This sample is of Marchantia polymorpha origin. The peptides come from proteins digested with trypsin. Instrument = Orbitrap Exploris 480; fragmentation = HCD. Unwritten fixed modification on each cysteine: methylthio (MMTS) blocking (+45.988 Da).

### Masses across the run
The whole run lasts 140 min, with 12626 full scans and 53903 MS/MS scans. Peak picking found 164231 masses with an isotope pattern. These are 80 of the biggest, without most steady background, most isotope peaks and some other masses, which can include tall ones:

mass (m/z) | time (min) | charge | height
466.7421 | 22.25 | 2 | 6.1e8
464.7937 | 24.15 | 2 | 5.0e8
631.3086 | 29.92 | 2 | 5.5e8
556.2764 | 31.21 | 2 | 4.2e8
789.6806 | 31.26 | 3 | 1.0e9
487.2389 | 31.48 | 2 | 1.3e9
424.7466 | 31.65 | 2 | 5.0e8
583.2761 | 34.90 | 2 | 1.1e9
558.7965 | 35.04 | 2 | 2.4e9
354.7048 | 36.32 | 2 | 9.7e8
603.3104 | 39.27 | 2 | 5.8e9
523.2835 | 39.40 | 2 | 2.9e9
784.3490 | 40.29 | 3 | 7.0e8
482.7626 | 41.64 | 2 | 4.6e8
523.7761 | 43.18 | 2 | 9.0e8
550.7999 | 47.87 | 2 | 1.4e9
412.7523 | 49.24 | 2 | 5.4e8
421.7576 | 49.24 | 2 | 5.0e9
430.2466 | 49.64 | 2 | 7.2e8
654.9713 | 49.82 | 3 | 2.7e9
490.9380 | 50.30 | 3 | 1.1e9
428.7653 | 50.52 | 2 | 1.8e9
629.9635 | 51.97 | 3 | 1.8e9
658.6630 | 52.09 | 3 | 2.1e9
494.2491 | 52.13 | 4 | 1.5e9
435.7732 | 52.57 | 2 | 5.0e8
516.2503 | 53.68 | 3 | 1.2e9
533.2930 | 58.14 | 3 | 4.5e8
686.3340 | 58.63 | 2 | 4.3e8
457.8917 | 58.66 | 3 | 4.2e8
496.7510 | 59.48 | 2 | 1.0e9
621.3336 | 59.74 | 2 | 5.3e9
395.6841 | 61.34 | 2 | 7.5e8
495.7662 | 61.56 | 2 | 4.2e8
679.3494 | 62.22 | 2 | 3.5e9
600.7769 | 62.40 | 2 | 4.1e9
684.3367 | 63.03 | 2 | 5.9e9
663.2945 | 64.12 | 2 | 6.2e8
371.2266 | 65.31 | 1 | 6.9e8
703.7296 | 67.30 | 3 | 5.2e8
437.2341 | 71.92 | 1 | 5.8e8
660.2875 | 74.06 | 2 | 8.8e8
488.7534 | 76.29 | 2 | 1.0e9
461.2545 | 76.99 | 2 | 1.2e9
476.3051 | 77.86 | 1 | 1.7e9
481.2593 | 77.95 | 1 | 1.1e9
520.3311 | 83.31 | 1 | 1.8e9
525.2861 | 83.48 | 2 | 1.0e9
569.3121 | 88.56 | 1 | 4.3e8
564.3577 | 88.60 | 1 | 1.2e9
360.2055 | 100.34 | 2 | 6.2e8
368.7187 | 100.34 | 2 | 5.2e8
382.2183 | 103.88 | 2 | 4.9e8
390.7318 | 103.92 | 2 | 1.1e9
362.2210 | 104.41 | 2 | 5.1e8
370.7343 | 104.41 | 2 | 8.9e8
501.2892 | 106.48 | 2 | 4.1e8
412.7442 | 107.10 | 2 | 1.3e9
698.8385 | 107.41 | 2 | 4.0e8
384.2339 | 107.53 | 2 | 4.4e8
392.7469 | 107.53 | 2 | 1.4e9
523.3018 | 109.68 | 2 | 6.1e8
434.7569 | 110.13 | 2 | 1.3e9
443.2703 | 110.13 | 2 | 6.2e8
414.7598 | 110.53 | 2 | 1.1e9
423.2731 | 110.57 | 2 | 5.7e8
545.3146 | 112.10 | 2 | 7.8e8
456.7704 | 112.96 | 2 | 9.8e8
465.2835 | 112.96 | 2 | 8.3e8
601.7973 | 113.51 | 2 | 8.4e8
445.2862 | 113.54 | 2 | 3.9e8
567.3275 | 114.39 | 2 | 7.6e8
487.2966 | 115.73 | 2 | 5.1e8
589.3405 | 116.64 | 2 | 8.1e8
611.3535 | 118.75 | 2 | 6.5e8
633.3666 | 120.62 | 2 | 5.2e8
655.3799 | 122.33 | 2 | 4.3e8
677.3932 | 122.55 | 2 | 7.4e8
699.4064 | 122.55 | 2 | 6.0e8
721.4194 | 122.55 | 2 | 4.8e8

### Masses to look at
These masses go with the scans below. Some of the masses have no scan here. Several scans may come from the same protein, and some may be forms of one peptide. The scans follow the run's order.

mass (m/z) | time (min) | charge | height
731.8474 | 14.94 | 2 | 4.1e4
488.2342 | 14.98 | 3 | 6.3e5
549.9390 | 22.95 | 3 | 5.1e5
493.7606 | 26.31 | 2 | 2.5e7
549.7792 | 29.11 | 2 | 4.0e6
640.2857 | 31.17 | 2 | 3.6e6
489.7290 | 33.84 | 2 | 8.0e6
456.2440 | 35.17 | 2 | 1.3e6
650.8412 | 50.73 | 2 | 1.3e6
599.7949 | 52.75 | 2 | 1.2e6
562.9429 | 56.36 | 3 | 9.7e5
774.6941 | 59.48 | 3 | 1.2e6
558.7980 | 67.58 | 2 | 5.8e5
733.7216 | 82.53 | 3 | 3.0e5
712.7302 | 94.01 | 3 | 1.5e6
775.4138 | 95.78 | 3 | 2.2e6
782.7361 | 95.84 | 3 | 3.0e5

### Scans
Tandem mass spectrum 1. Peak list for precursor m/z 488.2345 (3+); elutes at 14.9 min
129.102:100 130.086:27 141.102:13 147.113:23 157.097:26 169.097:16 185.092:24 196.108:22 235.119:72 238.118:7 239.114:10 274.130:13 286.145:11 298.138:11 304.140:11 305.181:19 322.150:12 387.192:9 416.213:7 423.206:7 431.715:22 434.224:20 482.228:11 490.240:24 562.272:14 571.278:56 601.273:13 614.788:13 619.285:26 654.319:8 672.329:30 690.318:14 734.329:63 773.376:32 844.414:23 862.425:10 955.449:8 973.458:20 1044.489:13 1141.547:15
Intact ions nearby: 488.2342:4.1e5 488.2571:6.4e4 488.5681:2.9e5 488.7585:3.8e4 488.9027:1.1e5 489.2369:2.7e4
Labelled peaks:
  147.113 y1
  305.181 y3
  434.224 y4
  571.278 y5
  286.145 y5(2+)
  672.329 y6
  773.376 y7
  387.192 y7(2+)
  844.414 y8
  973.458 y9
  1044.489 y10
  1141.547 y11
  614.788 y12(2+)
  235.119 b2
  322.150 b3
  490.240 b5
  619.285 b6
  690.318 b7
  129.102 y1-18
  130.086 y1-17
  416.213 y4-18
  654.319 y6-18
  955.449 y9-18
  562.272 y11-18(2+)
  304.140 b3-18
  601.273 b6-18
  482.228 prec-18(3+)
  141.102 int. PA-28
  157.097 int. PS-28
  169.097 int. PA
  185.092 int. PS
  239.114 int. TH
  298.138 int. PAE
Putative peptide: HPSPAEATTHESAK, firm
Source protein: C2H2-type domain-containing protein (AXG93_93s1050, A0A176WS62)

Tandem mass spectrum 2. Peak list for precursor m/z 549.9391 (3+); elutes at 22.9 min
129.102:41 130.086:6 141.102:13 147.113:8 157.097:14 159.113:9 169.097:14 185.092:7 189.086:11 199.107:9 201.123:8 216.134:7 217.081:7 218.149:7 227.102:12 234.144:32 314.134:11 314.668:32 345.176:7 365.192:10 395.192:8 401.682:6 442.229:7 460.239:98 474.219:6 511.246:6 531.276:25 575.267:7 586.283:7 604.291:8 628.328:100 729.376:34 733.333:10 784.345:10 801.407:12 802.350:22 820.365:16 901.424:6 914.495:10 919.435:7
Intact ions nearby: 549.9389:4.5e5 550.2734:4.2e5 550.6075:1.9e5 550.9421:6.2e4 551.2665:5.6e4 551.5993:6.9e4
Labelled peaks:
  147.113 y1
  234.144 y2
  460.239 y4
  531.276 y5
  628.328 y6
  314.668 y6(2+)
  729.376 y7
  365.192 y7(2+)
  217.081 b2
  345.176 b3
  474.219 b4
  575.267 b5
  733.333 b7
  820.365 b8
  919.435 b9
  129.102 y1-18
  130.086 y1-17
  216.134 y2-18
  442.229 y4-18
  802.350 b8-18
  401.682 b8-18(2+)
  901.424 b9-18
  189.086 a2
  141.102 int. PA-28
  169.097 int. PA
  199.107 int. TP
  201.123 int. VT
  227.102 int. PE
  314.134 int. PES
  395.192 int. PAPE
Putative peptide: SEKETSASVTPAPESK, firm
Source protein: C2H2-type domain-containing protein (AXG93_93s1050, A0A176WS62)

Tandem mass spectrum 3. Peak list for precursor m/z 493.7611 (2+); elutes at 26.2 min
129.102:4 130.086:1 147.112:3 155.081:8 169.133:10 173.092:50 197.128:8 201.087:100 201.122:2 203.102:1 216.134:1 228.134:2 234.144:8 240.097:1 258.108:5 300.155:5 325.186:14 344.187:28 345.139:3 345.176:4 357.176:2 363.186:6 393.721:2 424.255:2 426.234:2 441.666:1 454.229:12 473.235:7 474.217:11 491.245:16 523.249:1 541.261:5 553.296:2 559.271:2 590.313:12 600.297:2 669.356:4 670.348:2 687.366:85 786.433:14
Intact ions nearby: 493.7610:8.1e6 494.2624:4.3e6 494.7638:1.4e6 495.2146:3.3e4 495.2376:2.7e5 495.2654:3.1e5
Labelled peaks:
  147.112 y1
  234.144 y2
  363.186 y3
  491.245 y4
  590.313 y5
  687.366 y6
  344.187 y6(2+)
  786.433 y7
  393.721 y7(2+)
  201.087 b2
  300.155 b3
  129.102 y1-18
  130.086 y1-17
  216.134 y2-18
  345.176 y3-18
  473.235 y4-18
  474.217 y4-17
  669.356 y6-18
  173.092 a2
  169.133 int. VP-28
  197.128 int. VP
  228.134 int. VQ
  240.097 int. QE-18
  258.108 int. QE
  325.186 int. PVQ
  345.139 int. QES
  357.176 int. VQE
  424.255 int. VPVQ
  454.229 int. PVQE
  541.261 int. PVQES
Putative peptide: AEVPVQESK, firm
Source protein: C2H2-type domain-containing protein (AXG93_93s1050, A0A176WS62)

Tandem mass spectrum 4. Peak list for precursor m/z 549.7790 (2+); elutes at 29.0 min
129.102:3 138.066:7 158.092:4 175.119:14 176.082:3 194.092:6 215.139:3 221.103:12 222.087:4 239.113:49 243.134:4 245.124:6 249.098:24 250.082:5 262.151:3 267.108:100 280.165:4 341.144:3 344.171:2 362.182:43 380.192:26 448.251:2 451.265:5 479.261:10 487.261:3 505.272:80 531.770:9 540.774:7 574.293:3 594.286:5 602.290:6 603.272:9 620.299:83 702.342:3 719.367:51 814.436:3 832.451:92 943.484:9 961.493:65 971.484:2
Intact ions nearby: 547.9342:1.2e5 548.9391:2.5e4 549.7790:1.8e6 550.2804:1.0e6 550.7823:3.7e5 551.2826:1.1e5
Labelled peaks:
  175.119 y1
  262.151 y2
  448.251 y4
  505.272 y5
  620.299 y6
  719.367 y7
  832.451 y8
  961.493 y9
  267.108 b2
  380.192 b3
  479.261 b4
  594.286 b5
  158.092 y1-17
  245.124 y2-17
  487.261 y5-18
  602.290 y6-18
  603.272 y6-17
  702.342 y7-17
  814.436 y8-18
  943.484 y9-18
  249.098 b2-18
  362.182 b3-18
  239.113 a2
  451.265 a4
  540.774 prec-18(2+)
  215.139 int. EL-28
  243.134 int. EL
Putative peptide: HELVN(deam)GSVSR, firm
Source protein: C2H2-type domain-containing protein (AXG93_93s1050, A0A176WS62)

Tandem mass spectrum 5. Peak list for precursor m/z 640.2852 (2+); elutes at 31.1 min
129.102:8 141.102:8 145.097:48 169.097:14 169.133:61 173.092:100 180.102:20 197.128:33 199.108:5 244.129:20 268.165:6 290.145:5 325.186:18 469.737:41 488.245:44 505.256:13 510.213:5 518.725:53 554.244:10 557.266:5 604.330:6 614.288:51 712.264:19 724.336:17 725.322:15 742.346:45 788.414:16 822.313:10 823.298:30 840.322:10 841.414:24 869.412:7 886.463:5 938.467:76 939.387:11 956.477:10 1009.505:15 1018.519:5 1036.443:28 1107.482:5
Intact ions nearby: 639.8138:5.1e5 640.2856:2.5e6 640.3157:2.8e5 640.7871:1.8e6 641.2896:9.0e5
Labelled peaks:
  290.145 y2
  488.245 y4
  712.264 y6
  840.322 y7
  939.387 y8
  1036.443 y9
  518.725 y9(2+)
  1107.482 y10
  554.244 y10(2+)
  173.092 b2
  244.129 b3
  557.266 y5-98
  614.288 y6-98
  742.346 y7-98
  822.313 y7-18
  823.298 y7-17
  841.414 y8-98
  938.467 y9-98
  469.737 y9-98(2+)
  510.213 y9-17(2+)
  1009.505 y10-98
  505.256 y10-98(2+)
  145.097 a2
  141.102 int. AP-28
  169.097 int. AP
  169.133 int. PV-28
  197.128 int. PV
  199.108 int. PT
  268.165 int. APV
  325.186 int. PVQ
Putative peptide: TAAPVQGS(ph)PTRD, firm
Source protein: Protein kinase domain-containing protein (Mp_7g17560, A0AAF6C0T5)

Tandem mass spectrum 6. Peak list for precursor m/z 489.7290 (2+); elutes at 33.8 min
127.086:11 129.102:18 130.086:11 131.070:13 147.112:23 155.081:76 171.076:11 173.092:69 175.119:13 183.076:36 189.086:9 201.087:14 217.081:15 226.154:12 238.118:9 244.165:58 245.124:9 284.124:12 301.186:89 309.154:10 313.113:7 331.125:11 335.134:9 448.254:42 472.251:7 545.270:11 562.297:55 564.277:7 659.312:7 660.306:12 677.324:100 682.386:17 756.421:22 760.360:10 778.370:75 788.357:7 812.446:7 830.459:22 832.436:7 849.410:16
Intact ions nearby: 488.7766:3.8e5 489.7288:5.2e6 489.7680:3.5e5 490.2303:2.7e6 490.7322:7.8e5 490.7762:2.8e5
Labelled peaks:
  147.112 y1
  244.165 y2
  301.186 y3
  448.254 y4
  562.297 y5
  677.324 y6
  778.370 y7
  849.410 y8
  201.087 b2
  129.102 y1-18
  130.086 y1-17
  226.154 y2-18
  545.270 y5-17
  659.312 y6-18
  760.360 y7-18
  183.076 b2-18
  284.124 b3-18
  173.092 a2
  127.086 int. GP-28
  155.081 int. GP
  189.086 int. TD-28
  217.081 int. TD
  313.113 int. TDN-18
  331.125 int. TDN
Putative peptide: EATDNFGPK, firm
Source protein: Protein kinase domain-containing protein (Mp_7g17560, A0AAF6C0T5)

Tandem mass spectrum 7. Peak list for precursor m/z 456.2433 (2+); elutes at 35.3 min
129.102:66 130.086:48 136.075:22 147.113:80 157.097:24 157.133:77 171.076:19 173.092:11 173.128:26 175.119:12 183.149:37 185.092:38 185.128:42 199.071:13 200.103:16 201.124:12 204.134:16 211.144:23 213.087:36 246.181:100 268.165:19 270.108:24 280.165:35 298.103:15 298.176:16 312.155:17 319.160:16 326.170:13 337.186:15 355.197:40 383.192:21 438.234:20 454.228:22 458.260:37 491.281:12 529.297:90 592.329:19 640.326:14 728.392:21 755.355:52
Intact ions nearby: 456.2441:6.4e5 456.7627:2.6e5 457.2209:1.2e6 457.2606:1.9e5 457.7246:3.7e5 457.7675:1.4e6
Labelled peaks:
  147.113 y1
  246.181 y2
  458.260 y4
  529.297 y5
  640.326 y6
  185.128 b2
  383.192 b4
  454.228 b5
  129.102 y1-18
  130.086 y1-17
  312.155 y6-17(2+)
  157.133 a2
  355.197 a4
  171.076 int. SE(-h2o)-28
  173.128 int. LS-28
  185.092 int. PD-28
  199.071 int. SE(-h2o)
  201.124 int. LS
  213.087 int. PD
  270.108 int. SE(-h2o)A
Putative peptide: ALSE(-h2o)APDVK, fair; alternatively ALS(-h2o)EAPDVK, speculative
Too few site-determining ions to place the modification firmly.
Source protein: C2H2-type domain-containing protein (AXG93_93s1050, A0A176WS62)

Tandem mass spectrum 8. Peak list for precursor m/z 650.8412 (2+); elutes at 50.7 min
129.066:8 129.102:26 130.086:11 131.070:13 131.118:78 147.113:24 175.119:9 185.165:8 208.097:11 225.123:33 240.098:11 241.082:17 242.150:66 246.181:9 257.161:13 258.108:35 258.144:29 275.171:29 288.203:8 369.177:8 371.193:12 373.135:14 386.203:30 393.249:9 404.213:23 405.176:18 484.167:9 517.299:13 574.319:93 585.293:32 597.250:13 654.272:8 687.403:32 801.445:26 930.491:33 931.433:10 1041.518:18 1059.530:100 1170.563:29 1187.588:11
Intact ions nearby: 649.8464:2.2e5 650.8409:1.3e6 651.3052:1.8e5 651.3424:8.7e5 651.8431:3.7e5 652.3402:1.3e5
Labelled peaks:
  147.113 y1
  275.171 y2
  404.213 y3
  517.299 y4
  574.319 y5
  687.403 y6
  801.445 y7
  930.491 y8
  1059.530 y9
  1187.588 y10
  242.150 b2
  371.193 b3
  129.102 y1-18
  130.086 y1-17
  257.161 y2-18
  258.144 y2-17
  386.203 y3-18
  1041.518 y9-18
  1170.563 y10-17
  585.293 y10-18(2+)
  225.123 b2-17
  597.250 b5-17
  240.098 int. QE-18
  258.108 int. QE
  373.135 int. EEN
Putative peptide: IQEENIGLEQK, firm
Source protein: Uncharacterized protein (AXG93_4192s1020, A0A176VXP3)

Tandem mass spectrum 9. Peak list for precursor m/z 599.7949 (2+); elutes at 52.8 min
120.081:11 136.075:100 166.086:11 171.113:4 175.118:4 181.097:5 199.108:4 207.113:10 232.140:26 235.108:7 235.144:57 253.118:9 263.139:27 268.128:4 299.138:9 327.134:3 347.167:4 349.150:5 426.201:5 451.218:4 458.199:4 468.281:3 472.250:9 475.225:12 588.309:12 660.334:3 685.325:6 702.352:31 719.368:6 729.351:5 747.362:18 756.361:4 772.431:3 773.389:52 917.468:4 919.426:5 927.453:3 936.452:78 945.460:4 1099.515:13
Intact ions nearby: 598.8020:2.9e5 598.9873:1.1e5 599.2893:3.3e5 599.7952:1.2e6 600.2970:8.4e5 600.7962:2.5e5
Labelled peaks:
  175.118 y1
  232.140 y2
  347.167 y3
  475.225 y4
  588.309 y5
  702.352 y6
  773.389 y7
  936.452 y8
  1099.515 y9
  263.139 b2
  426.201 b3
  458.199 y4-17
  685.325 y6-17
  756.361 y7-17
  919.426 y8-17
  235.144 a2
  207.113 int. YA-28
  235.108 int. YA
  299.138 int. YY-28
  327.134 int. YY
  349.150 int. YAN
  136.075 imm Y
Putative peptide: VYYANLQDGR, firm
Source protein: Protein kinase domain-containing protein (Mp_7g17560, A0AAF6C0T5)

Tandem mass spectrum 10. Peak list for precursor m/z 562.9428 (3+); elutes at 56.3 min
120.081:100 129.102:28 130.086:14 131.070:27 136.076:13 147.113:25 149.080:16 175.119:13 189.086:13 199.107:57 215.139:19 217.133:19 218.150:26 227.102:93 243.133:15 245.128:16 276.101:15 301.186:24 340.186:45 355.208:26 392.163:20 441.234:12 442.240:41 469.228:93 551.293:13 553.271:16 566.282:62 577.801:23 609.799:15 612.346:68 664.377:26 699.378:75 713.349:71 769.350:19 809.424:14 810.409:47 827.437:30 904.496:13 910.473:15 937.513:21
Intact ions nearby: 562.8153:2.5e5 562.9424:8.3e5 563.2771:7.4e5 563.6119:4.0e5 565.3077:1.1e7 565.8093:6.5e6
Labelled peaks:
  147.113 y1
  218.150 y2
  355.208 y3
  442.240 y4
  612.346 y6
  699.378 y7
  827.437 y8
  609.799 y11(2+)
  227.102 b2
  340.186 b3
  469.228 b4
  566.282 b5
  713.349 b6
  129.102 y1-18
  130.086 y1-17
  809.424 y8-18
  810.409 y8-17
  910.473 y9-64
  577.801 y11-64(2+)
  199.107 a2
  441.234 a4
  215.139 int. EL-28
  217.133 int. PF-28
  243.133 int. EL
  245.128 int. PF
  276.101 int. M(ox)Q
  392.163 int. PFM(ox)
  120.081 imm F
Putative peptide: PELEPFM(ox)QSGISHAK, firm
Source protein: Cyclin (Mp_3g25260, A0AAF6B4M1)

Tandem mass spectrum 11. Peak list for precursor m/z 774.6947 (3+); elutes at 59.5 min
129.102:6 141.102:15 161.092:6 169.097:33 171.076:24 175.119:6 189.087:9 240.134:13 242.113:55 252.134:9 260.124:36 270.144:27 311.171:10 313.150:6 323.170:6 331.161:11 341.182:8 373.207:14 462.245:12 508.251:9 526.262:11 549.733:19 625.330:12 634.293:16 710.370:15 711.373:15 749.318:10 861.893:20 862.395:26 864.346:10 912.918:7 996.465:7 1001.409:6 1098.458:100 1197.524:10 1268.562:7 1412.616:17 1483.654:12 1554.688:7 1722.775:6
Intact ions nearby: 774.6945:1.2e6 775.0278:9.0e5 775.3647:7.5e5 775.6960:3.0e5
Labelled peaks:
  175.119 y1
  462.245 y3
  634.293 y5
  749.318 y6
  864.346 y7
  1001.409 y8
  1098.458 y9
  549.733 y9(2+)
  1197.524 y10
  1268.562 y11
  1412.616 y13
  1483.654 y14
  1554.688 y15
  1722.775 y17
  861.893 y17(2+)
  996.465 y20(2+)
  189.087 b2
  260.124 b3
  331.161 b4
  171.076 b2-18
  242.113 b3-18
  313.150 b4-18
  161.092 a2
  141.102 int. AP-28
  169.097 int. AP
  240.134 int. AAP
  252.134 int. PAT-18
  270.144 int. PAT
  311.171 int. AAPA
  341.182 int. APAT
  862.395 y17(2+) 13C
Putative peptide: TSAAPATPAAAGSAVPHDDGDTWR, firm
Source protein: a variant or close relative of C2H2-type domain-containing protein (AXG93_93s1050, A0A176WS62)

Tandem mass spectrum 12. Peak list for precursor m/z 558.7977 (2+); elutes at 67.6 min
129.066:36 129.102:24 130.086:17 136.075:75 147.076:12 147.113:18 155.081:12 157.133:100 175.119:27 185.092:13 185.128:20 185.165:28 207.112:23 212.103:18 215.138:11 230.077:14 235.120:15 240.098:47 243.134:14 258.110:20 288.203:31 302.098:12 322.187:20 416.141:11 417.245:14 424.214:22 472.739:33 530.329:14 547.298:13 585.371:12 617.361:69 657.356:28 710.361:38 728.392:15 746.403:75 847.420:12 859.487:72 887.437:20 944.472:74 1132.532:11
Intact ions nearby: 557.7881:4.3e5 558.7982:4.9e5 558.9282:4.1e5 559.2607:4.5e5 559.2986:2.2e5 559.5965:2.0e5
Labelled peaks:
  175.119 y1
  288.203 y2
  417.245 y3
  530.329 y4
  617.361 y5
  746.403 y6
  859.487 y7
  258.110 b2
  728.392 y6-18
  240.098 b2-18
Putative peptide: EQLESLELR, firm
Source protein: Uncharacterized protein (AXG93_4192s1020, A0A176VXP3)

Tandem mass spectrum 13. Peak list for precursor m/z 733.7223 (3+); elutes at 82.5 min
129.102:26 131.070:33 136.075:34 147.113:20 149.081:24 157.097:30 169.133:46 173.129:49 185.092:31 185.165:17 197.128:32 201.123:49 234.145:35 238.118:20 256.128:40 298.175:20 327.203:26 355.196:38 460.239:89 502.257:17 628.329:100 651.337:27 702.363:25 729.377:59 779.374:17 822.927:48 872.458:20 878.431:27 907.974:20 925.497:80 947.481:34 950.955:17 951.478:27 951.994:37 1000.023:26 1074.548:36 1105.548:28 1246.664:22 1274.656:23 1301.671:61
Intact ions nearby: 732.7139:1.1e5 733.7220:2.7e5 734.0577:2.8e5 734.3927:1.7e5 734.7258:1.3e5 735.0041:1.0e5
Labelled peaks: no ion series assigned
Putative peptide: no peptide assigned

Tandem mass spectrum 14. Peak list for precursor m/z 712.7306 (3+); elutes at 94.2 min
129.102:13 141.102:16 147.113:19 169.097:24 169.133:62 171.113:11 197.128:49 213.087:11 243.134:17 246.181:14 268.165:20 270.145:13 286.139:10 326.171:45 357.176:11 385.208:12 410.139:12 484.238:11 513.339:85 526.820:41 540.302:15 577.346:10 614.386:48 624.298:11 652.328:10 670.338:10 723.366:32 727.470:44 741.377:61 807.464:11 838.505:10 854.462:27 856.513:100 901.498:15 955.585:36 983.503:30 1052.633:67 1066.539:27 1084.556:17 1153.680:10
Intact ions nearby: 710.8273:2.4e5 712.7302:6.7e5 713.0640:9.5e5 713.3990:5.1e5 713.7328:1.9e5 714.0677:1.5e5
Labelled peaks:
  147.113 y1
  246.181 y2
  513.339 y5
  614.386 y6
  727.470 y7
  856.513 y8
  955.585 y9
  1052.633 y10
  526.820 y10(2+)
  1153.680 y11
  577.346 y11(2+)
  169.097 b2
  270.145 b3
  357.176 b4
  741.377 b8
  854.462 b9
  983.503 b10
  1084.556 b11
  129.102 y1-18
  838.505 y8-18
  624.298 b7-18
  723.366 b8-18
  1066.539 b11-18
  141.102 a2
  169.133 int. PV-28
  171.113 int. AV
  197.128 int. PV
  243.134 int. IE
  268.165 int. PAV
  286.139 int. PTS
  326.171 int. PVE
  385.208 int. PTSV
  484.238 int. PTSPT
  540.302 int. PVEIT
Putative peptide: APTSPTSVIETPVEITPAVVK, firm
Source protein: C2H2-type domain-containing protein (AXG93_93s1050, A0A176WS62)

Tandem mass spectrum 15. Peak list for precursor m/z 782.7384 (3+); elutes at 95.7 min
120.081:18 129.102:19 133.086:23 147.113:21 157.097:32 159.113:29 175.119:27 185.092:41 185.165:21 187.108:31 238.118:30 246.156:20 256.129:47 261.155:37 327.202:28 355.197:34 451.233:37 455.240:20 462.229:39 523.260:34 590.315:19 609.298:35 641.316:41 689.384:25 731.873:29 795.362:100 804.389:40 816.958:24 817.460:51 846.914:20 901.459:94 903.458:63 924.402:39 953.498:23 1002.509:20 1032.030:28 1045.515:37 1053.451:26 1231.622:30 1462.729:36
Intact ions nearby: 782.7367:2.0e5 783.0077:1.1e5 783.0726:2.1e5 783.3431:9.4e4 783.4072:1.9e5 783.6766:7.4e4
Labelled peaks:
  147.113 y1
  261.155 y2
  590.315 y5
  689.384 y6
  901.459 y8
  451.233 y8(2+)
  1002.509 y9
  1462.729 y13
  731.873 y13(2+)
  846.914 y15(2+)
  903.458 y16(2+)
  1032.030 y19(2+)
  187.108 b2
  1231.622 b12
  129.102 y1-18
  159.113 a2
  238.118 int. PSA-18
  256.129 int. PSA
  355.197 int. PSAV
  641.316 int. PDVTEV
Putative peptide: VSPSAVIETPVEITPDVTEVNK plus a sodium ion in place of a proton (+21.982 Da), site not determined, good
Source protein: C2H2-type domain-containing protein (AXG93_93s1050, A0A176WS62)

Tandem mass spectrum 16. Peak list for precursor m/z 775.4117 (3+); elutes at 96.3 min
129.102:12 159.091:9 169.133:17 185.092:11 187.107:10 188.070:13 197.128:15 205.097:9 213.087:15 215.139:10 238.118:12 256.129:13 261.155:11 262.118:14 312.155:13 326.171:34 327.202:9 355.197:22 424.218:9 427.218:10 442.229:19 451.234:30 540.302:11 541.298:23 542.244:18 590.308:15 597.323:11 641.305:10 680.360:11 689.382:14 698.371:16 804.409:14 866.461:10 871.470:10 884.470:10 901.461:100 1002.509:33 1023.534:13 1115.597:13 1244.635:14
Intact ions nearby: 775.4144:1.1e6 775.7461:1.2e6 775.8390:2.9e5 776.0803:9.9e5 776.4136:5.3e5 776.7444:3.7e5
Against scan 15, this peptide measures about 21.98 Da lighter. Recurring here: that scan's b2, y2, y5, y6, y8, y8(2+) and y9.
Labelled peaks:
  261.155 y2
  590.308 y5
  689.382 y6
  804.409 y7
  901.461 y8
  451.234 y8(2+)
  1002.509 y9
  1115.597 y10
  1244.635 y11
  187.107 b2
  442.229 b5
  541.298 b6
  884.470 b9
  129.102 y1-18
  424.218 b5-18
  866.461 b9-18
  169.133 int. PV-28
  185.092 int. SP
  197.128 int. PV
  213.087 int. PD
  215.139 int. IT
  238.118 int. PSA-18
  256.129 int. PSA
  312.155 int. PDV
  326.171 int. PVE
  355.197 int. PSAV
  427.218 int. ETPV
  540.302 int. PVEIT
  542.244 int. PDVTE
  597.323 int. PSAVIE
Putative peptide: VSPSAVIETPVEITPDVTEVNK, firm
Source protein: C2H2-type domain-containing protein (AXG93_93s1050, A0A176WS62)

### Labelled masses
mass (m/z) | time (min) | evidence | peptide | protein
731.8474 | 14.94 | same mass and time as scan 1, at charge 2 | HPSPAEATTHESAK | C2H2-type domain-containing protein (A0A176WS62)
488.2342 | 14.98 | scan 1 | HPSPAEATTHESAK | C2H2-type domain-containing protein (A0A176WS62)
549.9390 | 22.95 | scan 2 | SEKETSASVTPAPESK | C2H2-type domain-containing protein (A0A176WS62)
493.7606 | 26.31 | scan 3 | AEVPVQESK | C2H2-type domain-containing protein (A0A176WS62)
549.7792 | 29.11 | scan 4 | HELVN(deam)GSVSR | C2H2-type domain-containing protein (A0A176WS62)
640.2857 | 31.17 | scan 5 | TAAPVQGS(ph)PTRD | Protein kinase domain-containing protein (A0AAF6C0T5)
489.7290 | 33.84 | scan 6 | EATDNFGPK | Protein kinase domain-containing protein (A0AAF6C0T5)
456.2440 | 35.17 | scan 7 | ALSE(-h2o)APDVK (site uncertain) | C2H2-type domain-containing protein (A0A176WS62)
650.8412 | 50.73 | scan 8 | IQEENIGLEQK | Uncharacterized protein (A0A176VXP3)
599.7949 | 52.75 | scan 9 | VYYANLQDGR | Protein kinase domain-containing protein (A0AAF6C0T5)
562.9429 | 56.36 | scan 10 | PELEPFM(ox)QSGISHAK | Cyclin (A0AAF6B4M1)
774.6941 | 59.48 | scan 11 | TSAAPATPAAAGSAVPHDDGDTWR | a variant or close relative of C2H2-type domain-containing protein (A0A176WS62)
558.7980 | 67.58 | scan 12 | EQLESLELR | Uncharacterized protein (A0A176VXP3)
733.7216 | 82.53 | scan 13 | unlabelled | -
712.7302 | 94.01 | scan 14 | APTSPTSVIETPVEITPAVVK | C2H2-type domain-containing protein (A0A176WS62)
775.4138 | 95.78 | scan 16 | VSPSAVIETPVEITPDVTEVNK | C2H2-type domain-containing protein (A0A176WS62)
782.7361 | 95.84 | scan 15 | VSPSAVIETPVEITPDVTEVNK plus a sodium ion in place of a proton (+21.982 Da), site not determined | C2H2-type domain-containing protein (A0A176WS62)

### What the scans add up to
- Scans 1, 2, 3, 4, 7, 11, 14, 15 and 16: 8 peptides of C2H2-type domain-containing protein (AXG93_93s1050, A0A176WS62) or of its close relatives.
- Scans 5, 6 and 9: 3 peptides of Protein kinase domain-containing protein (Mp_7g17560, A0AAF6C0T5). These scans cover residues 69-77, 88-97 and 358-369 of its 369 residues.
- Scans 8 and 12: 2 peptides of Uncharacterized protein (AXG93_4192s1020, A0A176VXP3). These scans cover residues 373-383 and 577-585 of its 776 residues.